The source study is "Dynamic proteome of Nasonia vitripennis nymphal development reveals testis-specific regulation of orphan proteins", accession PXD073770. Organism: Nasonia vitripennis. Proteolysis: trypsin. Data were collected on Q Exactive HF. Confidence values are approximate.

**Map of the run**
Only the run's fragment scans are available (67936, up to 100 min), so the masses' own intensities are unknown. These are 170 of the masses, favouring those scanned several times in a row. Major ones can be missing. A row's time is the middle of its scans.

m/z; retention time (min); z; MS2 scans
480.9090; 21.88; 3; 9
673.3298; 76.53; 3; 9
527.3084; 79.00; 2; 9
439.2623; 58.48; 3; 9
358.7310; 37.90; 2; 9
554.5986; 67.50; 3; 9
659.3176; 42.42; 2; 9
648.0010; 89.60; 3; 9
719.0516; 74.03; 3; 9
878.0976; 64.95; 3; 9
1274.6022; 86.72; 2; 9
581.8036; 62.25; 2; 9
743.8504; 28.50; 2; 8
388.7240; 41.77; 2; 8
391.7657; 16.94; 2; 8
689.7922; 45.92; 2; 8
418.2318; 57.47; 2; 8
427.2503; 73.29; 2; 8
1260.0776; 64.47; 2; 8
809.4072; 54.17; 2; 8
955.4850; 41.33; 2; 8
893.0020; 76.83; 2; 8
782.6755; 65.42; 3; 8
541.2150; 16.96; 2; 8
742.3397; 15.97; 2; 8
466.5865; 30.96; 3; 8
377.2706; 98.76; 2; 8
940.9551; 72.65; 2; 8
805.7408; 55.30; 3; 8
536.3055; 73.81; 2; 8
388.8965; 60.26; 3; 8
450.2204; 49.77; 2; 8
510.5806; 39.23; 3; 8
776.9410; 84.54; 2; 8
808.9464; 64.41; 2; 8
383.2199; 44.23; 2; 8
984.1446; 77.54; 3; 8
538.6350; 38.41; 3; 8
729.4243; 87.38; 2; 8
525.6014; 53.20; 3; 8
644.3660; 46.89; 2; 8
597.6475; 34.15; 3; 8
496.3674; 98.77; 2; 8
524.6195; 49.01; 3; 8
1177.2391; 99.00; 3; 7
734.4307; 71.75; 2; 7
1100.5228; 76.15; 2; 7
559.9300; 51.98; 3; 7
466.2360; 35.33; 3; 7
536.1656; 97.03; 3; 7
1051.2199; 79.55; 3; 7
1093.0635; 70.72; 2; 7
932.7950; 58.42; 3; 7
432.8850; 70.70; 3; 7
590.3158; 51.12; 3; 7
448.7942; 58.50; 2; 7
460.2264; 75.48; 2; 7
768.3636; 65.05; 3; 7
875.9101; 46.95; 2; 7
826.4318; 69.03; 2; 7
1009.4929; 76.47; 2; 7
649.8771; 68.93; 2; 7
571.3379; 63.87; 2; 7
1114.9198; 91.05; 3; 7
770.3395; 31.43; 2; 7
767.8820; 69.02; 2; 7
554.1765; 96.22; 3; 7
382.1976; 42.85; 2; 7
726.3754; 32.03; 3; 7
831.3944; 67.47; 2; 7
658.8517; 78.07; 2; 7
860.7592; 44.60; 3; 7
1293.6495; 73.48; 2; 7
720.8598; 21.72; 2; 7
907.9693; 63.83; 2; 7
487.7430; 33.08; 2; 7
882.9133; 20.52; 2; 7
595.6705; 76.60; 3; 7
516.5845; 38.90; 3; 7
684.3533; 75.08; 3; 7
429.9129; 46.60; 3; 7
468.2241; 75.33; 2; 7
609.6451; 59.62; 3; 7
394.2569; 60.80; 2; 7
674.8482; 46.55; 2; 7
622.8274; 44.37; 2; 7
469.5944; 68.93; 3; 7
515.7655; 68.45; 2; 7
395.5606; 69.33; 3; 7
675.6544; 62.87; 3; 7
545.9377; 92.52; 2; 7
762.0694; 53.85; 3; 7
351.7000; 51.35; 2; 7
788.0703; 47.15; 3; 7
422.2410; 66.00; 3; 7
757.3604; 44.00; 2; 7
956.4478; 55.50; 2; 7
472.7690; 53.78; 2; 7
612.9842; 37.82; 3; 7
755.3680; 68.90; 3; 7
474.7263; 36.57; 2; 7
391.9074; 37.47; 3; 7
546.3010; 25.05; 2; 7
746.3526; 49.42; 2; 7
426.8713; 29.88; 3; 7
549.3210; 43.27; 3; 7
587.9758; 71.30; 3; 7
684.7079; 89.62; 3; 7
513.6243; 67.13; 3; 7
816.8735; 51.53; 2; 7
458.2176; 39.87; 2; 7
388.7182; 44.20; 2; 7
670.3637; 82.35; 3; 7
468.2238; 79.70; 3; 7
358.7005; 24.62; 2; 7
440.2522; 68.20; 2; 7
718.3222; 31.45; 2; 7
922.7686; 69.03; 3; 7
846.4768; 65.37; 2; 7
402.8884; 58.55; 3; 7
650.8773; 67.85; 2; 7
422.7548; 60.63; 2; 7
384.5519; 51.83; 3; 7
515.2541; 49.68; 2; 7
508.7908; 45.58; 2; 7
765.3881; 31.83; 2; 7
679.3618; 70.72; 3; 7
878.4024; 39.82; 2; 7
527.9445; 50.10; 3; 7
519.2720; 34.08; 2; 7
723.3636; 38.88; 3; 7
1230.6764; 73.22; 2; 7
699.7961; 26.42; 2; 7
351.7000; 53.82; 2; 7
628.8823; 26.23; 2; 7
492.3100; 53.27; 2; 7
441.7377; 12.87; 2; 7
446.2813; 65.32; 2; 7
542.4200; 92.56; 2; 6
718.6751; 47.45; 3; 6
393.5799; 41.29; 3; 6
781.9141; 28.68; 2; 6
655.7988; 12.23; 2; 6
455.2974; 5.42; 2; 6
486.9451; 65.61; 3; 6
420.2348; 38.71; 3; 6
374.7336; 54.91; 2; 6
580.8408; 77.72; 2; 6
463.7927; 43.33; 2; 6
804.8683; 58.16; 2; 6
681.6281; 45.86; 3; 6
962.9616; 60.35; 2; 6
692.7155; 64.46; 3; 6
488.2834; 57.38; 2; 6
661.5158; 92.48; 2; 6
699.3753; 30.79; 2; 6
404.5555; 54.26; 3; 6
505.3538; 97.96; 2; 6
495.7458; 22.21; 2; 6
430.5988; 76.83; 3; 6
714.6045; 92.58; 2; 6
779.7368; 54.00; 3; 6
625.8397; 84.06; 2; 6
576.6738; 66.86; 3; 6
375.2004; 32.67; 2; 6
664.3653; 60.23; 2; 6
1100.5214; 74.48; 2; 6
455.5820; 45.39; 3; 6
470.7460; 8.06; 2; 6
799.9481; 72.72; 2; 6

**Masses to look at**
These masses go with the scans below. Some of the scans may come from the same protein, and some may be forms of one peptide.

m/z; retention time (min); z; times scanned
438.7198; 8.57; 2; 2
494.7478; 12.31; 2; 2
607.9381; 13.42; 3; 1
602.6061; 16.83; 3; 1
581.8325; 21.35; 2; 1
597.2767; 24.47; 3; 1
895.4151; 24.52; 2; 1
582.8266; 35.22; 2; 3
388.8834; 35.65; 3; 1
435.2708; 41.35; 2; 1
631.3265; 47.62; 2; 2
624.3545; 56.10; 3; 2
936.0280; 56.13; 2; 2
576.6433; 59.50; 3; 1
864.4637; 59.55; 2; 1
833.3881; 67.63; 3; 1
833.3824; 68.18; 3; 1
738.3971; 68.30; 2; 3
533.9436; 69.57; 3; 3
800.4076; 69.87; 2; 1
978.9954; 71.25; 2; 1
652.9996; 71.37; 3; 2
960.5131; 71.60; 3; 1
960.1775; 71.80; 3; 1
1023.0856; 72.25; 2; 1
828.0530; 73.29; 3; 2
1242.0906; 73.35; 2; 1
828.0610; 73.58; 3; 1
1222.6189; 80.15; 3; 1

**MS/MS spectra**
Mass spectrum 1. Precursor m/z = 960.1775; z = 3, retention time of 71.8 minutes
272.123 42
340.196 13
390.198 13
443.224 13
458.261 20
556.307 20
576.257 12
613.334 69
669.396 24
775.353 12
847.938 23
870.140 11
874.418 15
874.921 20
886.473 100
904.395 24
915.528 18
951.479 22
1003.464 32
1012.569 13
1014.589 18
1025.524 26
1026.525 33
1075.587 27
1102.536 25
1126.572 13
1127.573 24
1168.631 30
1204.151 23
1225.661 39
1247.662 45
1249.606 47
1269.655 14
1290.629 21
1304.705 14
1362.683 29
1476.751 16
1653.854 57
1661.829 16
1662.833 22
Interpretation: GDVLSAWSGIRPLVSDPNKPNTQSLAR - fairly high
Source protein: Glycerol-3-phosphate dehydrogenase (100113822, A0A7M7QC69)
Peak labels:
* 272.123 = b3
* 340.196 = int(PNK)
* 613.334 = y11²⁺
* 886.473 = y8
* 1075.587 = y20²⁺
* 1168.631 = y21²⁺
* 1204.151 = y22²⁺
* 1225.661 = y11
* 1247.662 = y23²⁺
* 1653.854 = b16
Probable second peptide in the scan: KQADIIFVVEQAADNEK/2 at m/z 959.50, with y3 390.198, b4 443.224, b5 556.307, b6 669.396, y7 775.353, y8 904.395, b8 915.528, y9 1003.464, y10 1102.536, y11 1249.606, y12 1362.683, y15 1661.829

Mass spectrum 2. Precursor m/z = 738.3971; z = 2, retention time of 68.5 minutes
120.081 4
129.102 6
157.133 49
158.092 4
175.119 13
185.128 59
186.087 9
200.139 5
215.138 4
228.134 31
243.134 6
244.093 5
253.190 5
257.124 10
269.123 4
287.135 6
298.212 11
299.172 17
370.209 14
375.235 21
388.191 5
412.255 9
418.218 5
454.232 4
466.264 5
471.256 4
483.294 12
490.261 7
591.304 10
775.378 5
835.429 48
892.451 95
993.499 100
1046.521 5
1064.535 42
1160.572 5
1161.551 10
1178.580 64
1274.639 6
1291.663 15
Interpretation: AIINATGPFTDSIR - high
Source protein: Glycerol-3-phosphate dehydrogenase (100113822, A0A7M7QC69)
Peak labels:
* 120.081 = F immonium
* 157.133 = a2
* 158.092 = y1-NH3
* 175.119 = y1
* 185.128 = b2
* 186.087 = int(NA)
* 200.139 = int(IN-CO)
* 228.134 = int(IN)
* 269.123 = int(NAT-H2O)
* 287.135 = int(NAT)
* 298.212 = b3
* 299.172 = int(INA)
* 375.235 = y3
* 412.255 = b4
* 418.218 = y7²⁺
* 466.264 = b5-NH3
* 483.294 = b5
* 490.261 = y4
* 591.304 = y5
* 835.429 = y7
* 892.451 = y8
* 993.499 = y9
* 1046.521 = y10-H2O
* 1064.535 = y10
* 1160.572 = y11-H2O
* 1161.551 = y11-NH3
* 1178.580 = y11
* 1274.639 = y12-NH3
* 1291.663 = y12

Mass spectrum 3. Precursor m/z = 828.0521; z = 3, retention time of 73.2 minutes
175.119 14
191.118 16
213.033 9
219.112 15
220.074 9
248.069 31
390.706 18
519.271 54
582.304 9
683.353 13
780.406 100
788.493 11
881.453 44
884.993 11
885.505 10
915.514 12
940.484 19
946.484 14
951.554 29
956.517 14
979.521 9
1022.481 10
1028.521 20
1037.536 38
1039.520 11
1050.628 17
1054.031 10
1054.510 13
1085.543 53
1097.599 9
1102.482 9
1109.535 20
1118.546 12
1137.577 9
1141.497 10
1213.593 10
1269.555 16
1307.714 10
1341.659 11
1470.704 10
Interpretation: SC[Carbamidomethyl]QTDGLHLEGAQGFTPTMYIR - high
Source protein: Glycerol-3-phosphate dehydrogenase (100113822, A0A7M7QC69)
Peak labels:
* 175.119 = y1
* 220.074 = a2
* 248.069 = b2
* 390.706 = y6²⁺
* 582.304 = y4
* 683.353 = y5
* 780.406 = y6
* 881.453 = y7
* 1028.521 = y8
* 1085.543 = y9
* 1109.535 = y20-NH3²⁺
* 1141.497 = b10
* 1213.593 = y10
* 1269.555 = b12
* 1341.659 = y12
* 1470.704 = y13

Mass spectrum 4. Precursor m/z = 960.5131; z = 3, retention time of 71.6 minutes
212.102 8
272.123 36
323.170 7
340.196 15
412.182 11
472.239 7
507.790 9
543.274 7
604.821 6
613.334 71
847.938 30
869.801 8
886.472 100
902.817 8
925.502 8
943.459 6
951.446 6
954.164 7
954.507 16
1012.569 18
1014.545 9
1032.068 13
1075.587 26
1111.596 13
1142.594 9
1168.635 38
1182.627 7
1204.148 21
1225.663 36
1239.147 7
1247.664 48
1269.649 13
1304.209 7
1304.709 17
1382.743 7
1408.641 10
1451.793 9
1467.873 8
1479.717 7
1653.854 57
Interpretation: GDVLSAWSGIRPLVSDPNKPNTQSLAR at M+1 - fairly high
Source protein: Glycerol-3-phosphate dehydrogenase (100113822, A0A7M7QC69)
Peak labels:
* 212.102 = int(PN)
* 272.123 = b3
* 340.196 = int(PNK)
* 472.239 = b5
* 507.790 = y9²⁺
* 543.274 = b6
* 604.821 = y11-NH3²⁺
* 613.334 = y11²⁺
* 869.801 = y24³⁺
* 886.472 = y8
* 954.164 = p-H2O³⁺
* 954.507 = p-NH3³⁺
* 1032.068 = y19²⁺
* 1075.587 = y20²⁺
* 1142.594 = b11
* 1168.635 = y21²⁺
* 1204.148 = y22²⁺
* 1225.663 = y11
* 1239.147 = y23-NH3²⁺
* 1247.664 = y23²⁺
* 1304.209 = y24²⁺
* 1304.709 = y24²⁺ iso1
* 1451.793 = b14
* 1653.854 = b16

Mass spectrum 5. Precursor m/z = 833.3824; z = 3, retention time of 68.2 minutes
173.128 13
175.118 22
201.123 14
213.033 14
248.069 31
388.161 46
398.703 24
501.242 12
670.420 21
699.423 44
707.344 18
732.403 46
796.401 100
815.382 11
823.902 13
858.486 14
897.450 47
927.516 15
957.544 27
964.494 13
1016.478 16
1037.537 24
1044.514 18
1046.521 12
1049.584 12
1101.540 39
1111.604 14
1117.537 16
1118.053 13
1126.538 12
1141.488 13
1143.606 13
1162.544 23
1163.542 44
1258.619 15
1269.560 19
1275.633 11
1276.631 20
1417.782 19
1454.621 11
Against scan 3, the neutral mass is about 15.99 Da heavier. The peaks in common include that scan's b2, b10, b12 and y1. Shifted by that mass, divided by the ion's charge: scan 3's y6 to 796.401, y6²⁺ to 398.703, y7 to 897.450, y8 to 1044.514, y9 to 1101.540.
Interpretation: SC[Carbamidomethyl]QTDGLHLEGAQGFTPTM[Oxidation]YIR - fairly high
Source protein: Glycerol-3-phosphate dehydrogenase (100113822, A0A7M7QC69)
Peak labels:
* 175.118 = y1
* 248.069 = b2
* 398.703 = y6²⁺
* 732.403 = y6-CH4SO
* 796.401 = y6
* 897.450 = y7
* 1037.537 = y9-CH4SO
* 1044.514 = y8
* 1101.540 = y9
* 1117.537 = y20-NH3²⁺
* 1141.488 = b10
* 1269.560 = b12
* 1454.621 = b14

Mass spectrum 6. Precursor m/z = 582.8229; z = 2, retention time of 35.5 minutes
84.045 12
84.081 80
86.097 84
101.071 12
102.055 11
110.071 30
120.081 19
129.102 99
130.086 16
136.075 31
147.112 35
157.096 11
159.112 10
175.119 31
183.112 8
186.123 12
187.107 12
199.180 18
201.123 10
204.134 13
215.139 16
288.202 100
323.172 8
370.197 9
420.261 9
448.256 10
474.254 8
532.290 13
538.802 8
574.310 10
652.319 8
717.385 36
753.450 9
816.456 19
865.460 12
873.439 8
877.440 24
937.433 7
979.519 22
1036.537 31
Interpretation: KGYVSINDIR - high
Source protein: Glycerol-3-phosphate dehydrogenase (100113822, A0A7M7QC69)
Peak labels:
* 84.081 = K-NH3 immonium
* 86.097 = L/I immonium
* 136.075 = Y immonium
* 159.112 = int(VS-CO)
* 175.119 = y1
* 183.112 = int(SI-H2O)
* 186.123 = b2
* 187.107 = int(VS)
* 201.123 = int(SI)
* 288.202 = y2
* 420.261 = a4
* 448.256 = b4
* 574.310 = p-NH3²⁺
* 717.385 = y6
* 816.456 = y7
* 877.440 = b8
* 979.519 = y8
* 1036.537 = y9

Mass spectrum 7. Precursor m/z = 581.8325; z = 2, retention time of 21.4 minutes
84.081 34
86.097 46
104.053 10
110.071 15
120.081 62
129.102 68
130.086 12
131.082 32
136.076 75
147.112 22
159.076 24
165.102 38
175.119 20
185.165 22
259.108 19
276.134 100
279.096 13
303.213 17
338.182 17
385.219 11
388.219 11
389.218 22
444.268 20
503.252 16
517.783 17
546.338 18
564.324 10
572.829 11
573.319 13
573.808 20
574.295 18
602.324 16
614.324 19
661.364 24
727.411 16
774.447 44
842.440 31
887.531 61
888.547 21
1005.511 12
Interpretation: FQIIDKDRK - high
Source protein: Glycerol-3-phosphate dehydrogenase (100113822, A0A7M7QC69)
Peak labels:
* 84.081 = K-NH3 immonium
* 86.097 = L/I immonium
* 120.081 = F immonium
* 129.102 = y1-H2O
* 130.086 = y1-NH3
* 147.112 = y1
* 259.108 = b2-NH3
* 276.134 = b2
* 303.213 = y2
* 389.218 = b3
* 444.268 = y7²⁺
* 546.338 = y4
* 572.829 = p-H2O²⁺
* 573.319 = p-NH3²⁺
* 661.364 = y5
* 727.411 = b6-H2O
* 774.447 = y6
* 842.440 = b7-H2O
* 887.531 = y7

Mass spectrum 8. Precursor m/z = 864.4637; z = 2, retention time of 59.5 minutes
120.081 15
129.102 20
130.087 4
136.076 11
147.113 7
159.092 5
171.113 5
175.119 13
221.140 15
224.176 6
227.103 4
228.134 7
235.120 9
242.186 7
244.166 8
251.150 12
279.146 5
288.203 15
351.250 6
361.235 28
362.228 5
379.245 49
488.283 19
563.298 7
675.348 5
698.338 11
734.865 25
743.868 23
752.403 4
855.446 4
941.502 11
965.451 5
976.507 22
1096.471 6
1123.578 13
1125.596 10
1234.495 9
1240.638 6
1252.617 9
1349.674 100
Interpretation: KLHPEFPYIDAEIR - high
Source protein: Glycerol-3-phosphate dehydrogenase (100113822, A0A7M7QC69)
Peak labels:
* 120.081 = F immonium
* 136.076 = Y immonium
* 175.119 = y1
* 224.176 = b2-H2O
* 227.103 = int(PE)
* 235.120 = int(HP)
* 242.186 = b2
* 251.150 = int(LH)
* 288.203 = y2
* 351.250 = a3
* 361.235 = b3-H2O
* 379.245 = b3
* 488.283 = y4
* 675.348 = y11²⁺
* 734.865 = y12-H2O²⁺
* 743.868 = y12²⁺
* 752.403 = b6
* 855.446 = p-H2O²⁺
* 976.507 = y8
* 1123.578 = y9
* 1125.596 = b9
* 1240.638 = b10
* 1252.617 = y10
* 1349.674 = y11

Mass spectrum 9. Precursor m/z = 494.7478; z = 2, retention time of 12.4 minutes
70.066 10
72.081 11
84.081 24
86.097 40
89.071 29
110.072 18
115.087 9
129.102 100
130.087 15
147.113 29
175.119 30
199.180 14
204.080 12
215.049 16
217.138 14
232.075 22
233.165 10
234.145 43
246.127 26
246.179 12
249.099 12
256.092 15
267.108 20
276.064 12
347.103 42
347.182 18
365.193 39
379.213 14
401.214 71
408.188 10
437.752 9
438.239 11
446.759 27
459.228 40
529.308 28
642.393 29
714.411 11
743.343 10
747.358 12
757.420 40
Interpretation: AC[Carbamidomethyl]DLKPER - high
Source protein: Glycerol-3-phosphate dehydrogenase (100113822, A0A7M7QC69)
Peak labels:
* 70.066 = P immonium
* 84.081 = K-NH3 immonium
* 86.097 = L/I immonium
* 175.119 = y1
* 204.080 = a2
* 232.075 = b2
* 347.103 = b3
* 379.213 = y6²⁺
* 401.214 = y3
* 459.228 = y7²⁺
* 529.308 = y4
* 642.393 = y5
* 757.420 = y6

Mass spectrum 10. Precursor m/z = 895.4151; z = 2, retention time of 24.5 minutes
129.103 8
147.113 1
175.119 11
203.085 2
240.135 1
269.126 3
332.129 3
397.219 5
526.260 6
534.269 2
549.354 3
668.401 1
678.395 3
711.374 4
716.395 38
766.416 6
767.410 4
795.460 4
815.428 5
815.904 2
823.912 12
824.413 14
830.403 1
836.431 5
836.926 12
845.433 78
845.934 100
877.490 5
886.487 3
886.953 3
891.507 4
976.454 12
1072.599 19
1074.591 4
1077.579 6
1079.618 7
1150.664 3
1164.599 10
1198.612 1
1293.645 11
Interpretation: MAEMEEAQHEKESLK - fairly high
Source protein: Glycerol-3-phosphate dehydrogenase (100113822, A0A7M7QC69)
Peak labels:
* 129.103 = y1-H2O
* 147.113 = y1
* 203.085 = b2
* 332.129 = b3
* 716.395 = y6-NH3
* 1198.612 = y10

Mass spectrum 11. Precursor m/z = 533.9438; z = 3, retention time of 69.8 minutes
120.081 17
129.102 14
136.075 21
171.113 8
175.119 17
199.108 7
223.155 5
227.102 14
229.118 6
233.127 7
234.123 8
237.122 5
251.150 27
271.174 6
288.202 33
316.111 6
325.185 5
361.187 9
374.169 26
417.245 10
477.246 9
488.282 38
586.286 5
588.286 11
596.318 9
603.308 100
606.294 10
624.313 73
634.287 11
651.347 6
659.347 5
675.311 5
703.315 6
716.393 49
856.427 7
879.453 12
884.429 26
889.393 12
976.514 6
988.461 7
Relative to scan 8, the neutral mass is about 128.10 Da lighter. Recurring here: scan 8's y1, y2, y4 and y8. Moved by the same mass: scan 8's b6 to 624.313 (b5 here).
Interpretation: LHPEFPYIDAEIR - high
Source protein: Glycerol-3-phosphate dehydrogenase (100113822, A0A7M7QC69)
Peak labels:
* 120.081 = F immonium
* 136.075 = Y immonium
* 175.119 = y1
* 199.108 = int(PE-CO)
* 223.155 = a2
* 227.102 = int(PE)
* 229.118 = int(ID)
* 251.150 = b2
* 271.174 = y2-NH3
* 288.202 = y2
* 316.111 = int(DAE)
* 361.187 = b6²⁺
* 374.169 = int(PEF)
* 417.245 = y3
* 477.246 = b4
* 488.282 = y4
* 586.286 = y5-NH3
* 596.318 = a5
* 603.308 = y5
* 624.313 = b5
* 634.287 = int(PEFPY)
* 716.393 = y6
* 879.453 = y7
* 884.429 = b7
* 976.514 = y8

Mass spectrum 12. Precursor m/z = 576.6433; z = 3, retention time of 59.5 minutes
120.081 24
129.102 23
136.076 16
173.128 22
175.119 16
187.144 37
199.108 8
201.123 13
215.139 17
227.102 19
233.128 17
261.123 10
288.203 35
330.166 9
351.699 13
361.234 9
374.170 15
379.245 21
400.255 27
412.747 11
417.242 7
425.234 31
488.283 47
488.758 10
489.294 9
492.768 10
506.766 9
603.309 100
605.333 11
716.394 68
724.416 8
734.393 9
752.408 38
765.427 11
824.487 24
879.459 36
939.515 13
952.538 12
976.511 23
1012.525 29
The same neutral mass as scan 8, at another charge and at about the same time. The peaks in common include that scan's b3, b6, y1, y2, y4 and y8.
Interpretation: KLHPEFPYIDAEIR - high
Source protein: Glycerol-3-phosphate dehydrogenase (100113822, A0A7M7QC69)
Peak labels:
* 120.081 = F immonium
* 136.076 = Y immonium
* 175.119 = y1
* 199.108 = int(PE-CO)
* 227.102 = int(PE)
* 233.128 = int(PY-CO)
* 261.123 = int(PY)
* 288.203 = y2
* 361.234 = b3-H2O
* 374.170 = int(PEF)
* 379.245 = b3
* 417.242 = y3
* 425.234 = b7²⁺
* 488.283 = y4
* 488.758 = y8²⁺
* 506.766 = b8²⁺
* 603.309 = y5
* 716.394 = y6
* 724.416 = a6
* 734.393 = b6-H2O
* 752.408 = b6
* 879.459 = y7
* 976.511 = y8
* 1012.525 = b8

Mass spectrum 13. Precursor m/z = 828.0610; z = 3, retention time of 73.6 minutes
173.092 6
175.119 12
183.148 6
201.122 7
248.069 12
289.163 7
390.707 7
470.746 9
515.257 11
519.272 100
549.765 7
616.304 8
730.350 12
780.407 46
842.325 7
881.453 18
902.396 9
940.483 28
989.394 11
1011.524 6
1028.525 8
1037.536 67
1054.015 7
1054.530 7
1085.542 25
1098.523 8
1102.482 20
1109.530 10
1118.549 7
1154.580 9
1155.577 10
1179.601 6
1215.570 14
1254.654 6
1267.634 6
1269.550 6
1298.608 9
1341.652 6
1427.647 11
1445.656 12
Same precursor as scan 3 and at about the same time. The peaks in common include scan 3's b12, y1, y6, y6²⁺, y7, y8, y9 and y12.
Interpretation: SC[Carbamidomethyl]QTDGLHLEGAQGFTPTMYIR - fairly high
Source protein: Glycerol-3-phosphate dehydrogenase (100113822, A0A7M7QC69)
Peak labels:
* 175.119 = y1
* 248.069 = b2
* 390.707 = y6²⁺
* 780.407 = y6
* 881.453 = y7
* 1028.525 = y8
* 1054.015 = y19²⁺
* 1085.542 = y9
* 1109.530 = y20-NH3²⁺
* 1269.550 = b12
* 1341.652 = y12

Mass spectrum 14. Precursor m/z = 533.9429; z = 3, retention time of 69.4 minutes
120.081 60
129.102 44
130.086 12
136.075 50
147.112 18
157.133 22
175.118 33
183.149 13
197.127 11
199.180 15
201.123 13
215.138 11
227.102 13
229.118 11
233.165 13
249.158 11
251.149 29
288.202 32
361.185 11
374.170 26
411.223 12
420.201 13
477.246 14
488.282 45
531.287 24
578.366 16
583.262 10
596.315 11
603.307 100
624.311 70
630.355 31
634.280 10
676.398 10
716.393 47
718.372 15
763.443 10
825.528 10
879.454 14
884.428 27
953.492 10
Same precursor as scan 11 and at about the same time. Shared peaks include scan 11's b6²⁺, b7, y1, y2, y4, y5, y6 and y7.
Interpretation: LHPEFPYIDAEIR - high
Source protein: Glycerol-3-phosphate dehydrogenase (100113822, A0A7M7QC69)
Peak labels:
* 120.081 = F immonium
* 136.075 = Y immonium
* 175.118 = y1
* 201.123 = int(ID-CO)
* 227.102 = int(PE)
* 229.118 = int(ID)
* 251.149 = b2
* 288.202 = y2
* 361.185 = b6²⁺
* 374.170 = int(PEF)
* 477.246 = b4
* 488.282 = y4
* 596.315 = a5
* 603.307 = y5
* 624.311 = b5
* 634.280 = int(PEFPY)
* 716.393 = y6
* 879.454 = y7
* 884.428 = b7

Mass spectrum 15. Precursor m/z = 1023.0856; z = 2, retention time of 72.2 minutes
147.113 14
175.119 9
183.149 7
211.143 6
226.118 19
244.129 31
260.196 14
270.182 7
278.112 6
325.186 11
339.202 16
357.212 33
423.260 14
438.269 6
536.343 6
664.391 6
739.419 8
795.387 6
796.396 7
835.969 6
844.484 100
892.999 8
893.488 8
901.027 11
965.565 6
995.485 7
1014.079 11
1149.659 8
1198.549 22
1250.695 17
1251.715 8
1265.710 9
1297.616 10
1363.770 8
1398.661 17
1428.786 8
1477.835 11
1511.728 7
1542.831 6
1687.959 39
Interpretation: DKIPINLTKDEIQLYIK at M+1 - high
Source protein: Glycerol-3-phosphate dehydrogenase (100113822, A0A7M7QC69)
Peak labels:
* 147.113 = y1
* 183.149 = int(IP-CO)
* 211.143 = int(IP)
* 226.118 = b2-H2O
* 244.129 = b2
* 260.196 = y2
* 325.186 = int(PIN)
* 339.202 = b3-H2O
* 357.212 = b3
* 423.260 = y3
* 438.269 = int(IPIN)
* 536.343 = y4
* 739.419 = y12²⁺
* 835.969 = y14-NH3²⁺
* 844.484 = y14²⁺
* 892.999 = b15²⁺
* 901.027 = y15²⁺
* 1014.079 = p-NH3²⁺
* 1149.659 = y9
* 1250.695 = y10
* 1363.770 = y11
* 1477.835 = y12
* 1687.959 = y14

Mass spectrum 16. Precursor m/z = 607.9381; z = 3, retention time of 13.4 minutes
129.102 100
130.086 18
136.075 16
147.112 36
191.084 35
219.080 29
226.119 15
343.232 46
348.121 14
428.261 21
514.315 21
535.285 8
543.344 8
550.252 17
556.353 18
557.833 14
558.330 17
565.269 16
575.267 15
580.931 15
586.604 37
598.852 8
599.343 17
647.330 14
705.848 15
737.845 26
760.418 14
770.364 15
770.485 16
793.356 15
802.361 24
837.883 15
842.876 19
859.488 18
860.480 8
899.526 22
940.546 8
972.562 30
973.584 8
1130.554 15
Interpretation: M[Oxidation]AEM[Oxidation]EEAQHEKESLK - fairly high
Source protein: Glycerol-3-phosphate dehydrogenase (100113822, A0A7M7QC69)
Peak labels:
* 129.102 = y1-H2O
* 130.086 = y1-NH3
* 147.112 = y1
* 191.084 = a2
* 219.080 = b2
* 348.121 = b3
* 535.285 = y9²⁺
* 586.604 = p-CH4SO³⁺
* 705.848 = y12-CH4SO²⁺
* 737.845 = y12²⁺
* 770.364 = y13-CH4SO²⁺
* 793.356 = y13-H2O²⁺
* 802.361 = y13²⁺
* 837.883 = y14²⁺
Probable second peptide in the scan: NKLVLKEDQK/2 at m/z 607.86, with y5 647.330, y6 760.418, y7 859.488, b8 940.546

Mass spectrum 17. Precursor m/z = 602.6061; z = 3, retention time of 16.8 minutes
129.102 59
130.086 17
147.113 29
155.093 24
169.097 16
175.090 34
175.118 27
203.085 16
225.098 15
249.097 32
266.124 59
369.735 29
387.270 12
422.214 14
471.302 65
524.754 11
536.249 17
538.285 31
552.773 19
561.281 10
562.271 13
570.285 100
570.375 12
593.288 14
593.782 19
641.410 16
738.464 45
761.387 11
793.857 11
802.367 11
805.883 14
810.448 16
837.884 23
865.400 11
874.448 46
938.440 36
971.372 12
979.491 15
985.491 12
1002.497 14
Relative to scan 16, this peptide measures about 16.00 Da lighter. The peaks in common include that scan's y1, y13²⁺ and y14²⁺. Moved by the same mass: scan 16's b2 to 203.085.
Interpretation: MAEM[Oxidation]EEAQHEKESLK - low
Source protein: Glycerol-3-phosphate dehydrogenase (100113822, A0A7M7QC69), if the peptide is right
Peak labels:
* 129.102 = y1-H2O
* 130.086 = y1-NH3
* 147.113 = y1
* 175.090 = a2
* 203.085 = b2
* 793.857 = y13-NH3²⁺
* 802.367 = y13²⁺
* 805.883 = y14-CH4SO²⁺
* 837.884 = y14²⁺

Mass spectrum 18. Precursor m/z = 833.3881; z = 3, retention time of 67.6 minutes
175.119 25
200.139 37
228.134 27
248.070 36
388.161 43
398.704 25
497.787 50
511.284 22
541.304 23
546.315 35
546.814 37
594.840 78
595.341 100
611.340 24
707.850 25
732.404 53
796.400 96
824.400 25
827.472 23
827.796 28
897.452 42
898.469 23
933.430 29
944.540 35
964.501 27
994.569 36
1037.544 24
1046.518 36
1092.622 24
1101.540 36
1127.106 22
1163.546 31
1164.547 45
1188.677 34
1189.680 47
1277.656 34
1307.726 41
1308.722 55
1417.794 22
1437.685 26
Same precursor as scan 5. Shared peaks include that scan's b2, y1, y6, y6²⁺, y7 and y9.
Interpretation: SC[Carbamidomethyl]QTDGLHLEGAQGFTPTM[Oxidation]YIR - low
Source protein: Glycerol-3-phosphate dehydrogenase (100113822, A0A7M7QC69), if the peptide is right
Peak labels:
* 175.119 = y1
* 248.070 = b2
* 398.704 = y6²⁺
* 732.404 = y6-CH4SO
* 796.400 = y6
* 897.452 = y7
* 1037.544 = y9-CH4SO
* 1101.540 = y9

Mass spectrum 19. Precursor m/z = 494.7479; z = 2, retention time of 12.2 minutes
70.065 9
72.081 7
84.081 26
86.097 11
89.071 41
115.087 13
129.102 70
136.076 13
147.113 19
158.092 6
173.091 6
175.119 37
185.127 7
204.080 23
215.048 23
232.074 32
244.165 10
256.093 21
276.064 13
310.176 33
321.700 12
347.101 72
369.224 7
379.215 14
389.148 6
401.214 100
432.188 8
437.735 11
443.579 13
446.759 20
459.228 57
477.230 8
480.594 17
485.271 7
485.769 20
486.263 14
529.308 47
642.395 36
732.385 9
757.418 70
Same precursor as scan 9 and at about the same time. Shared peaks include scan 9's b3, y1, y3, y4, y5, y6, y6²⁺ and y7²⁺.
Interpretation: AC[Carbamidomethyl]DLKPER - high
Source protein: Glycerol-3-phosphate dehydrogenase (100113822, A0A7M7QC69)
Peak labels:
* 70.065 = P immonium
* 84.081 = K-NH3 immonium
* 86.097 = L/I immonium
* 158.092 = y1-NH3
* 175.119 = y1
* 204.080 = a2
* 232.074 = b2
* 276.064 = int(C[Carbamidomethyl]D)
* 321.700 = y5²⁺
* 347.101 = b3
* 379.215 = y6²⁺
* 389.148 = int(C[Carbamidomethyl]DL)
* 401.214 = y3
* 459.228 = y7²⁺
* 529.308 = y4
* 642.395 = y5
* 757.418 = y6

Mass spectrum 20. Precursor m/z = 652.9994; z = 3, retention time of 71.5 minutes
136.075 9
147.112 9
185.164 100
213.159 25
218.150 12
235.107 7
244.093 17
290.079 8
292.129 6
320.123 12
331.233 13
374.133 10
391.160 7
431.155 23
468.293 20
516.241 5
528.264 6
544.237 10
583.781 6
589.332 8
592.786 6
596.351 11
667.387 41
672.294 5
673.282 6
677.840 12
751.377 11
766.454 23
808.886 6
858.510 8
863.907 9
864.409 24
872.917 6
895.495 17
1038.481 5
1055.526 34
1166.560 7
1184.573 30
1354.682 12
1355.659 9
Interpretation: LVQDFGLEC[Carbamidomethyl]EVAQHLAK - high
Source protein: Glycerol-3-phosphate dehydrogenase (100113822, A0A7M7QC69)
Peak labels:
* 147.112 = y1
* 185.164 = a2
* 213.159 = b2
* 218.150 = y2
* 244.093 = int(QD)
* 290.079 = int(EC[Carbamidomethyl])
* 320.123 = int(DFG)
* 331.233 = y3
* 391.160 = int(QDF)
* 468.293 = y4
* 528.264 = y9²⁺
* 583.781 = y10-H2O²⁺
* 592.786 = y10²⁺
* 596.351 = y5
* 667.387 = y6
* 677.840 = y12²⁺
* 751.377 = y13²⁺
* 766.454 = y7
* 808.886 = y14²⁺
* 863.907 = y15-H2O²⁺
* 864.409 = y15-NH3²⁺
* 872.917 = y15²⁺
* 895.495 = y8
* 1055.526 = y9
* 1166.560 = y10-H2O
* 1184.573 = y10
* 1354.682 = y12

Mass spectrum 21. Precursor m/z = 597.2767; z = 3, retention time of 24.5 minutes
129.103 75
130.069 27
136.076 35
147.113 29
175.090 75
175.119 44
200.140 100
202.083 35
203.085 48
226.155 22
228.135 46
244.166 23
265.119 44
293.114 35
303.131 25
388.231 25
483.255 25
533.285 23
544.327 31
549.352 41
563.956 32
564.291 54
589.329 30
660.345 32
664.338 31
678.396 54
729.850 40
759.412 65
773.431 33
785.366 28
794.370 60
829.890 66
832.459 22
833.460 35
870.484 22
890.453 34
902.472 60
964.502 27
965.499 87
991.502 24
Interpretation: MAEMEEAQHEKESLK - fairly high
Source protein: Glycerol-3-phosphate dehydrogenase (100113822, A0A7M7QC69)
Peak labels:
* 129.103 = y1-H2O
* 147.113 = y1
* 175.090 = a2
* 203.085 = b2
* 729.850 = y12²⁺
* 785.366 = y13-H2O²⁺
* 794.370 = y13²⁺
* 829.890 = y14²⁺

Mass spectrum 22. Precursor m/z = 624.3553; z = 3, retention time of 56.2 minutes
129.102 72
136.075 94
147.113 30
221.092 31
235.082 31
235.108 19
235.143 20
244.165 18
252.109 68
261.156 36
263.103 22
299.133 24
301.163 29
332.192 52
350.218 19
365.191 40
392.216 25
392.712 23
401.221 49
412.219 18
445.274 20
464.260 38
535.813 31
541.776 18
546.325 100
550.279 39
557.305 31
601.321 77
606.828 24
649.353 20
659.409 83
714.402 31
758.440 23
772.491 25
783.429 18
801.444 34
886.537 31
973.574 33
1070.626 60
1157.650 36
Interpretation: NHIVHISPSNLITIAGGK - high
Source protein: Glycerol-3-phosphate dehydrogenase (100113822, A0A7M7QC69)
Peak labels:
* 129.102 = y1-H2O
* 147.113 = y1
* 235.082 = b2-NH3
* 252.109 = b2
* 261.156 = y3
* 299.133 = int(PSN)
* 301.163 = b5²⁺
* 332.192 = y4
* 350.218 = int(HIV)
* 365.191 = b3
* 392.216 = b7-H2O²⁺
* 392.712 = b7-NH3²⁺
* 401.221 = b7²⁺
* 412.219 = int(PSNL)
* 445.274 = y5
* 464.260 = b4
* 535.813 = y11²⁺
* 541.776 = b10-NH3²⁺
* 546.325 = y6
* 550.279 = b10²⁺
* 601.321 = b5
* 606.828 = b11²⁺
* 659.409 = y7
* 714.402 = b6
* 772.491 = y8
* 783.429 = b7-H2O
* 801.444 = b7
* 886.537 = y9
* 973.574 = y10
* 1070.626 = y11
* 1157.650 = y12

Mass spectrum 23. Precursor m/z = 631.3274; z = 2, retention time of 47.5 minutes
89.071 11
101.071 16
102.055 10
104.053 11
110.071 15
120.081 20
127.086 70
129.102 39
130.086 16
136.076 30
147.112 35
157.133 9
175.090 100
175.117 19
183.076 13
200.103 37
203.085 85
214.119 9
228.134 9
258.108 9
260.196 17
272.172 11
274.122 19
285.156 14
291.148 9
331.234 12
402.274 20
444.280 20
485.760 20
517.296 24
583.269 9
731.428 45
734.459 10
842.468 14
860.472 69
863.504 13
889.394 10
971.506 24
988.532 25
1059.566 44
Interpretation: AMAQETIDAAIK - high
Source protein: Glycerol-3-phosphate dehydrogenase (100113822, A0A7M7QC69)
Peak labels:
* 101.071 = Q immonium
* 102.055 = E immonium
* 104.053 = M immonium
* 129.102 = y1-H2O
* 130.086 = y1-NH3
* 147.112 = y1
* 175.090 = a2
* 200.103 = int(AQ)
* 203.085 = b2
* 258.108 = int(QE)
* 260.196 = y2
* 274.122 = b3
* 331.234 = y3
* 402.274 = y4
* 485.760 = y9-H2O²⁺
* 517.296 = y5
* 731.428 = y7
* 842.468 = y8-H2O
* 860.472 = y8
* 971.506 = y9-NH3
* 988.532 = y9
* 1059.566 = y10

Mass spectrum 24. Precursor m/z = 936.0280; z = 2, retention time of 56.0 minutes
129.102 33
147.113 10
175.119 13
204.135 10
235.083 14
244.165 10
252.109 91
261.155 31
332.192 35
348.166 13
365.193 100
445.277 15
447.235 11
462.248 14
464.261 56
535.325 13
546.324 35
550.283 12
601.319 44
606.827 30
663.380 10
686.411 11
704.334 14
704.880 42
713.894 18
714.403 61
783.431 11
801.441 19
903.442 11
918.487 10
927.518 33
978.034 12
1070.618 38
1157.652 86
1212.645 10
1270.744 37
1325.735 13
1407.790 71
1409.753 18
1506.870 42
The same neutral mass as scan 22, at another charge and at about the same time. The peaks in common include that scan's b11²⁺, y1, y3, y4, y5, y6, y11 and y12.
Interpretation: NHIVHISPSNLITIAGGK - high
Source protein: Glycerol-3-phosphate dehydrogenase (100113822, A0A7M7QC69)
Peak labels:
* 129.102 = y1-H2O
* 147.113 = y1
* 204.135 = y2
* 235.083 = b2-NH3
* 252.109 = b2
* 261.155 = y3
* 332.192 = y4
* 348.166 = b3-NH3
* 365.193 = b3
* 445.277 = y5
* 447.235 = b4-NH3
* 464.261 = b4
* 546.324 = y6
* 550.283 = b10²⁺
* 601.319 = b5
* 606.827 = b11²⁺
* 686.411 = a6
* 704.880 = b13-H2O²⁺
* 713.894 = b13²⁺
* 714.403 = b6
* 783.431 = b7-H2O
* 801.441 = b7
* 927.518 = p-NH3²⁺
* 1070.618 = y11
* 1157.652 = y12
* 1212.645 = b11
* 1270.744 = y13
* 1325.735 = b12
* 1407.790 = y14
* 1409.753 = b13-NH3
* 1506.870 = y15

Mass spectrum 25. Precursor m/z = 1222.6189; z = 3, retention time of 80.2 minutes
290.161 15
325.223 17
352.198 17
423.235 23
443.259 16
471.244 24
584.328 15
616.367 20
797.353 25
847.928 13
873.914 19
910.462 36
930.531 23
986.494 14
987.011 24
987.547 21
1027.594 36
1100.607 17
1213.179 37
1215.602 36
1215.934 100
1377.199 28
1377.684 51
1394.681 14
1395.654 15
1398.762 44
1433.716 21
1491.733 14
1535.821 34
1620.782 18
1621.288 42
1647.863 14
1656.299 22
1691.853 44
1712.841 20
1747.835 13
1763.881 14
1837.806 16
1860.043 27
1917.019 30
Interpretation: HTIAGTTDLPC[Carbamidomethyl]NITHNPKPTEDEIMFILQEVK at M+3 - fairly high
Source protein: Glycerol-3-phosphate dehydrogenase (100113822, A0A7M7QC69)
Peak labels:
* 352.198 = b3
* 423.235 = b4
* 616.367 = y5
* 873.914 = b16²⁺
* 910.462 = b9
* 986.494 = b18²⁺
* 1215.602 = p-H2O³⁺
* 1215.934 = p-NH3³⁺
* 1377.199 = y23²⁺
* 1394.681 = b13
* 1433.716 = y24²⁺
* 1620.782 = y28²⁺
* 1621.288 = y28²⁺ iso1
* 1656.299 = y29²⁺
* 1691.853 = y14
* 1712.841 = y30²⁺
* 1917.019 = y16

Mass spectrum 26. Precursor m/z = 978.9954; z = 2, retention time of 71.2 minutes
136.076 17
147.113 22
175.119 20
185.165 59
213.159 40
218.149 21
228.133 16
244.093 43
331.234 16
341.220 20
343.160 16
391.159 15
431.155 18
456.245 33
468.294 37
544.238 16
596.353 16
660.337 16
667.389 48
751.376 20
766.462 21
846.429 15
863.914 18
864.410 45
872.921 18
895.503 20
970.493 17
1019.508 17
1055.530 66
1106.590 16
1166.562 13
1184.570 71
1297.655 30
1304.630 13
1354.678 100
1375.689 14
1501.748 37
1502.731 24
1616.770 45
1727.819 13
The same neutral mass as scan 20, in a different charge state and at about the same time. The peaks in common include that scan's y6, y7, y8, y9, y10, y12, y13²⁺ and y15²⁺.
Interpretation: LVQDFGLEC[Carbamidomethyl]EVAQHLAK - high
Source protein: Glycerol-3-phosphate dehydrogenase (100113822, A0A7M7QC69)
Peak labels:
* 147.113 = y1
* 185.165 = a2
* 213.159 = b2
* 218.149 = y2
* 228.133 = int(VQ)
* 244.093 = int(QD)
* 331.234 = y3
* 341.220 = b3
* 343.160 = int(VQD)
* 391.159 = int(QDF)
* 456.245 = b4
* 468.294 = y4
* 596.353 = y5
* 660.337 = b6
* 667.389 = y6
* 751.376 = y13²⁺
* 766.462 = y7
* 863.914 = y15-H2O²⁺
* 864.410 = y15-NH3²⁺
* 872.921 = y15²⁺
* 895.503 = y8
* 970.493 = p-NH3²⁺
* 1055.530 = y9
* 1166.562 = y10-H2O
* 1184.570 = y10
* 1297.655 = y11
* 1354.678 = y12
* 1501.748 = y13
* 1616.770 = y14
* 1727.819 = y15-NH3

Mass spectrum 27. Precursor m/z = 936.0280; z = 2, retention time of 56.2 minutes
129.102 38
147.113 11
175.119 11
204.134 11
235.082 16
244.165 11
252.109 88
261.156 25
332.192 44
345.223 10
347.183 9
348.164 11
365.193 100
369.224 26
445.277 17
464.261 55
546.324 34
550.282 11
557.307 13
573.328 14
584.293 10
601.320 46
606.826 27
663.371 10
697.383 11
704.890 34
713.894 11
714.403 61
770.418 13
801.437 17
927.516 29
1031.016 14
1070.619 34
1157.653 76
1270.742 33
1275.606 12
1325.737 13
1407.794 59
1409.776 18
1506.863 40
Same precursor as scan 24 and at about the same time. The peaks in common include scan 24's y4, y5, y6, y11, y12, y13, y14 and y15.
Interpretation: NHIVHISPSNLITIAGGK - high
Source protein: Glycerol-3-phosphate dehydrogenase (100113822, A0A7M7QC69)
Peak labels:
* 129.102 = y1-H2O
* 147.113 = y1
* 204.134 = y2
* 235.082 = b2-NH3
* 252.109 = b2
* 261.156 = y3
* 332.192 = y4
* 347.183 = b3-H2O
* 348.164 = b3-NH3
* 365.193 = b3
* 445.277 = y5
* 464.261 = b4
* 546.324 = y6
* 550.282 = b10²⁺
* 573.328 = a5
* 584.293 = b5-NH3
* 601.320 = b5
* 606.826 = b11²⁺
* 663.371 = b12²⁺
* 697.383 = b6-NH3
* 704.890 = b13-H2O²⁺
* 713.894 = b13²⁺
* 714.403 = b6
* 801.437 = b7
* 927.516 = p-NH3²⁺
* 1070.619 = y11
* 1157.653 = y12
* 1270.742 = y13
* 1325.737 = b12
* 1407.794 = y14
* 1506.863 = y15

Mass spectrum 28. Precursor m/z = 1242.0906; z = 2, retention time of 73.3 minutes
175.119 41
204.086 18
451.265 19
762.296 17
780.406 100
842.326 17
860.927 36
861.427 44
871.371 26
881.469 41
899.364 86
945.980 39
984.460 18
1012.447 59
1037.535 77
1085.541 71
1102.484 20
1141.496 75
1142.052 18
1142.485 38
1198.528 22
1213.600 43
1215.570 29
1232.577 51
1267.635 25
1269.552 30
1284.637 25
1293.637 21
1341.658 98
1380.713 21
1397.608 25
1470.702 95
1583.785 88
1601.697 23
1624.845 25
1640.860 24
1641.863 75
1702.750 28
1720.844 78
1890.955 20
Interpretation: SC[Carbamidomethyl]QTDGLHLEGAQGFTPTMYIR at M+1 - high
Source protein: Glycerol-3-phosphate dehydrogenase (100113822, A0A7M7QC69)
Peak labels:
* 175.119 = y1
* 451.265 = y3
* 780.406 = y6
* 860.927 = y15²⁺
* 861.427 = y15²⁺ iso1
* 871.371 = a8
* 899.364 = b8
* 945.980 = y17²⁺
* 984.460 = a9
* 1012.447 = b9
* 1085.541 = y9
* 1141.496 = b10
* 1213.600 = y10
* 1232.577 = p-H2O²⁺
* 1269.552 = b12
* 1284.637 = y11
* 1341.658 = y12
* 1397.608 = b13
* 1470.702 = y13
* 1583.785 = y14
* 1601.697 = b15
* 1702.750 = b16
* 1720.844 = y15
* 1890.955 = y17

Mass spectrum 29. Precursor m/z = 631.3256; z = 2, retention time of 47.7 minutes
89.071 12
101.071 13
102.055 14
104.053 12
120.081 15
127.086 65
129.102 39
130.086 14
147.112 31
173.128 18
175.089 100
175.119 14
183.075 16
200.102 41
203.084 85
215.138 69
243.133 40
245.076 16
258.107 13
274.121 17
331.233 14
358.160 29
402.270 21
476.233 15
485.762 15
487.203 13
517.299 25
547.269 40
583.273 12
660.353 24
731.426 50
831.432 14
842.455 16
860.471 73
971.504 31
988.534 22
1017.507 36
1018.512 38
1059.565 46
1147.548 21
The same precursor as scan 23 and at about the same time. The peaks in common include that scan's y1, y3, y4, y5, y7, y8, y9 and y10.
Interpretation: AMAQETIDAAIK - high
Source protein: Glycerol-3-phosphate dehydrogenase (100113822, A0A7M7QC69)
Peak labels:
* 101.071 = Q immonium
* 102.055 = E immonium
* 104.053 = M immonium
* 129.102 = y1-H2O
* 130.086 = y1-NH3
* 147.112 = y1
* 175.089 = a2
* 200.102 = int(AQ)
* 203.084 = b2
* 215.138 = int(TI)
* 258.107 = int(QE)
* 274.121 = b3
* 331.233 = y3
* 402.270 = y4
* 485.762 = y9-H2O²⁺
* 517.299 = y5
* 731.426 = y7
* 842.455 = y8-H2O
* 860.471 = y8
* 971.504 = y9-NH3
* 988.534 = y9
* 1059.565 = y10
Probable second peptide in the scan: IEDELIAAEEK/2 at m/z 630.32, with b2 243.133, b3 358.160, y4 476.233, b4 487.203, y5 547.269, y6 660.353, y9 1017.507

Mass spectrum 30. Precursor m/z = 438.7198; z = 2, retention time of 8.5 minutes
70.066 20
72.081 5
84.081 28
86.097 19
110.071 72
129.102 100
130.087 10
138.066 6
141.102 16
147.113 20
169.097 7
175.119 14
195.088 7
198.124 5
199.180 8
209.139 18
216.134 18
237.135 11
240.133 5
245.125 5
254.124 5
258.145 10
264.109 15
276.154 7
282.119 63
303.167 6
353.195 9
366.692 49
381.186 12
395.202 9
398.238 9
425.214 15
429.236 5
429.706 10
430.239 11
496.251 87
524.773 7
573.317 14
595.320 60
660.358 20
Interpretation: SGHVAYSR - high
Source protein: Glycerol-3-phosphate dehydrogenase (100113822, A0A7M7QC69)
Peak labels:
* 72.081 = V immonium
* 110.071 = H immonium
* 175.119 = y1
* 195.088 = int(GH)
* 209.139 = int(HV-CO)
* 237.135 = int(HV)
* 245.125 = y2-NH3
* 254.124 = a3
* 264.109 = b3-H2O
* 282.119 = b3
* 353.195 = a4
* 366.692 = y6²⁺
* 381.186 = b4
* 395.202 = y7²⁺
* 425.214 = y3
* 496.251 = y4
* 595.320 = y5

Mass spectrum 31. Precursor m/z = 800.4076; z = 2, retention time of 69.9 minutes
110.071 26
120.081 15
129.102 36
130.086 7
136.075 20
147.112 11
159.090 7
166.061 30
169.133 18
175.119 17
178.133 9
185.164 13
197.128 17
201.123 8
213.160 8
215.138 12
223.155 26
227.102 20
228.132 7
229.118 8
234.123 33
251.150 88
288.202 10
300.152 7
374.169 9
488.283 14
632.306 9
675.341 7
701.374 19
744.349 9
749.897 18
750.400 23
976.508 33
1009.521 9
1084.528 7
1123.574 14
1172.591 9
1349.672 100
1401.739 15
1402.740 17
Same neutral mass as scan 14, in a different charge state. Recurring here: scan 14's b2, y1, y2 and y4.
Interpretation: LHPEFPYIDAEIR - fairly high
Source protein: Glycerol-3-phosphate dehydrogenase (100113822, A0A7M7QC69)
Peak labels:
* 110.071 = H immonium
* 120.081 = F immonium
* 136.075 = Y immonium
* 175.119 = y1
* 201.123 = int(ID-CO)
* 223.155 = a2
* 227.102 = int(PE)
* 229.118 = int(ID)
* 251.150 = b2
* 288.202 = y2
* 300.152 = int(IDA)
* 374.169 = int(PEF)
* 488.283 = y4
* 675.341 = y11²⁺
* 976.508 = y8
* 1123.574 = y9
* 1349.672 = y11

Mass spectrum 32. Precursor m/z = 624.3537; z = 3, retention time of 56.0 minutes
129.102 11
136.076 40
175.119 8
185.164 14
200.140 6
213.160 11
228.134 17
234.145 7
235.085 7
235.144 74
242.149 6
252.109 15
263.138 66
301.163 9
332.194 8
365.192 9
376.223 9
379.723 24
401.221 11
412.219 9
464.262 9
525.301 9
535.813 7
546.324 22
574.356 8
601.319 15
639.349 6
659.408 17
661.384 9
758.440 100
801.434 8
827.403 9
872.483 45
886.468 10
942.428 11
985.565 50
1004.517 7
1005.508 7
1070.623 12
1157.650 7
Same neutral mass as scan 24, in a different charge state and at about the same time. Recurring here: that scan's b3, b4, b5, b7, y4, y6, y11 and y12.
Interpretation: NHIVHISPSNLITIAGGK - high
Source protein: Glycerol-3-phosphate dehydrogenase (100113822, A0A7M7QC69)
Peak labels:
* 129.102 = y1-H2O
* 235.085 = b2-NH3
* 242.149 = int(IAG)
* 252.109 = b2
* 301.163 = b5²⁺
* 332.194 = y4
* 365.192 = b3
* 401.221 = b7²⁺
* 412.219 = int(PSNL)
* 464.262 = b4
* 525.301 = int(PSNLI)
* 535.813 = y11²⁺
* 546.324 = y6
* 601.319 = b5
* 659.408 = y7
* 801.434 = b7
* 1070.623 = y11
* 1157.650 = y12
Probable second peptide in the scan: YVINPSGGLISK/2 at m/z 624.35, with y2 234.145, b2 263.138, b3 376.223, y6 574.356, y7 661.384, y8 758.440, y9 872.483, y10 985.565

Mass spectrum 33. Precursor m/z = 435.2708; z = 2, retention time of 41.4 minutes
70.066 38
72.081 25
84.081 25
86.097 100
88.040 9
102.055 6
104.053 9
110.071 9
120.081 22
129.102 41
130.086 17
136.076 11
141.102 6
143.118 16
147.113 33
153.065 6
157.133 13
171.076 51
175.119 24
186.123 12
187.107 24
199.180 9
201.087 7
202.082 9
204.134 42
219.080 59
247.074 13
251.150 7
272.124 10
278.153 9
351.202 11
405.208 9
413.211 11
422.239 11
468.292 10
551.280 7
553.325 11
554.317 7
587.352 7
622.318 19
Interpretation: RWPIIGK - high
Source protein: Glycerol-3-phosphate dehydrogenase (100113822, A0A7M7QC69)
Peak labels:
* 70.066 = P immonium
* 84.081 = K-NH3 immonium
* 86.097 = L/I immonium
* 129.102 = y1-H2O
* 130.086 = y1-NH3
* 147.113 = y1
* 186.123 = y2-H2O
* 187.107 = y2-NH3
* 204.134 = y2
* 553.325 = b4
Probable second peptide in the scan: DMAEAFGK/2 at m/z 434.70, with b2 247.074, y3 351.202, y4 422.239, y5 551.280, y6 622.318

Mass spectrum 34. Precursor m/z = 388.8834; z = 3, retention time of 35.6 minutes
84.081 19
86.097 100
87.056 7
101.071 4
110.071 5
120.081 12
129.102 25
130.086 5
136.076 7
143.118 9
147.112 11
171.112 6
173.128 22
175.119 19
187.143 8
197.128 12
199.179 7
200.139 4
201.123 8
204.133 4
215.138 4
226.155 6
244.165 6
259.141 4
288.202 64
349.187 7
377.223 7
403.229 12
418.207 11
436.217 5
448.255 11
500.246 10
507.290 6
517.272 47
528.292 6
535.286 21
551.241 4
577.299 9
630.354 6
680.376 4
Same neutral mass as scan 6, in a different charge state and at about the same time. The peaks in common include that scan's b4, y1 and y2.
Interpretation: KGYVSINDIR - high
Source protein: Glycerol-3-phosphate dehydrogenase (100113822, A0A7M7QC69)
Peak labels:
* 84.081 = K-NH3 immonium
* 86.097 = L/I immonium
* 87.056 = N immonium
* 136.076 = Y immonium
* 173.128 = int(SI-CO)
* 175.119 = y1
* 201.123 = int(SI)
* 259.141 = y4²⁺
* 288.202 = y2
* 349.187 = b3
* 403.229 = y3
* 448.255 = b4
* 500.246 = y4-NH3
* 507.290 = a5
* 517.272 = y4
* 535.286 = b5
* 630.354 = y5

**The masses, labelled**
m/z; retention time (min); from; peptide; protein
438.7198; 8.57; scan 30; SGHVAYSR; Glycerol-3-phosphate dehydrogenase (A0A7M7QC69)
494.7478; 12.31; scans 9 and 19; AC[Carbamidomethyl]DLKPER; Glycerol-3-phosphate dehydrogenase (A0A7M7QC69)
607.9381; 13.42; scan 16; M[Oxidation]AEM[Oxidation]EEAQHEKESLK; Glycerol-3-phosphate dehydrogenase (A0A7M7QC69)
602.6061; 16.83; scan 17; MAEM[Oxidation]EEAQHEKESLK (uncertain); Glycerol-3-phosphate dehydrogenase (A0A7M7QC69), if the peptide is right
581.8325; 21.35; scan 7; FQIIDKDRK; Glycerol-3-phosphate dehydrogenase (A0A7M7QC69)
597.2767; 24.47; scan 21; MAEMEEAQHEKESLK; Glycerol-3-phosphate dehydrogenase (A0A7M7QC69)
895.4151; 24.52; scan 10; MAEMEEAQHEKESLK; Glycerol-3-phosphate dehydrogenase (A0A7M7QC69)
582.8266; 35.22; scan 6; KGYVSINDIR; Glycerol-3-phosphate dehydrogenase (A0A7M7QC69)
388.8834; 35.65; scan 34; KGYVSINDIR; Glycerol-3-phosphate dehydrogenase (A0A7M7QC69)
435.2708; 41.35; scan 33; RWPIIGK; Glycerol-3-phosphate dehydrogenase (A0A7M7QC69)
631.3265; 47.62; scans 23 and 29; AMAQETIDAAIK; Glycerol-3-phosphate dehydrogenase (A0A7M7QC69)
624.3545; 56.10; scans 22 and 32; NHIVHISPSNLITIAGGK; Glycerol-3-phosphate dehydrogenase (A0A7M7QC69)
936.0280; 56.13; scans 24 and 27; NHIVHISPSNLITIAGGK; Glycerol-3-phosphate dehydrogenase (A0A7M7QC69)
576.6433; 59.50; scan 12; KLHPEFPYIDAEIR; Glycerol-3-phosphate dehydrogenase (A0A7M7QC69)
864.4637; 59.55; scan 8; KLHPEFPYIDAEIR; Glycerol-3-phosphate dehydrogenase (A0A7M7QC69)
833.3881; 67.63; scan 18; SC[Carbamidomethyl]QTDGLHLEGAQGFTPTM[Oxidation]YIR (uncertain); Glycerol-3-phosphate dehydrogenase (A0A7M7QC69), if the peptide is right
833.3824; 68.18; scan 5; SC[Carbamidomethyl]QTDGLHLEGAQGFTPTM[Oxidation]YIR; Glycerol-3-phosphate dehydrogenase (A0A7M7QC69)
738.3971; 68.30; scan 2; AIINATGPFTDSIR; Glycerol-3-phosphate dehydrogenase (A0A7M7QC69)
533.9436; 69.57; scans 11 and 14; LHPEFPYIDAEIR; Glycerol-3-phosphate dehydrogenase (A0A7M7QC69)
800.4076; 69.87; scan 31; LHPEFPYIDAEIR; Glycerol-3-phosphate dehydrogenase (A0A7M7QC69)
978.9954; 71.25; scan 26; LVQDFGLEC[Carbamidomethyl]EVAQHLAK; Glycerol-3-phosphate dehydrogenase (A0A7M7QC69)
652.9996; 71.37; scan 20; LVQDFGLEC[Carbamidomethyl]EVAQHLAK; Glycerol-3-phosphate dehydrogenase (A0A7M7QC69)
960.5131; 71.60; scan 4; GDVLSAWSGIRPLVSDPNKPNTQSLAR at M+1; Glycerol-3-phosphate dehydrogenase (A0A7M7QC69)
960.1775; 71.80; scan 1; GDVLSAWSGIRPLVSDPNKPNTQSLAR; Glycerol-3-phosphate dehydrogenase (A0A7M7QC69)
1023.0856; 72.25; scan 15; DKIPINLTKDEIQLYIK at M+1; Glycerol-3-phosphate dehydrogenase (A0A7M7QC69)
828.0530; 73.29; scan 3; SC[Carbamidomethyl]QTDGLHLEGAQGFTPTMYIR; Glycerol-3-phosphate dehydrogenase (A0A7M7QC69)
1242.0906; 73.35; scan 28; SC[Carbamidomethyl]QTDGLHLEGAQGFTPTMYIR at M+1; Glycerol-3-phosphate dehydrogenase (A0A7M7QC69)
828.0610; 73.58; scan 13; SC[Carbamidomethyl]QTDGLHLEGAQGFTPTMYIR; Glycerol-3-phosphate dehydrogenase (A0A7M7QC69)
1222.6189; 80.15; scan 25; HTIAGTTDLPC[Carbamidomethyl]NITHNPKPTEDEIMFILQEVK at M+3; Glycerol-3-phosphate dehydrogenase (A0A7M7QC69)

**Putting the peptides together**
- Scans 1, 2, 3, 4, 5, 6, 7, 8, 9, 10, 11, 12, 13, 14, 15, 16, 19, 20, 21, 22, 23, 24, 25, 26, 27, 28, 29, 30, 31, 32, 33 and 34: 16 peptides of Glycerol-3-phosphate dehydrogenase (100113822, A0A7M7QC69). These scans cover residues 273-286, 337-368, 380-424, 430-488, 507-527, 602-618, 620-637, 715-722 and 726-740 of its 752 residues. Scans 17 and 18 may belong here too.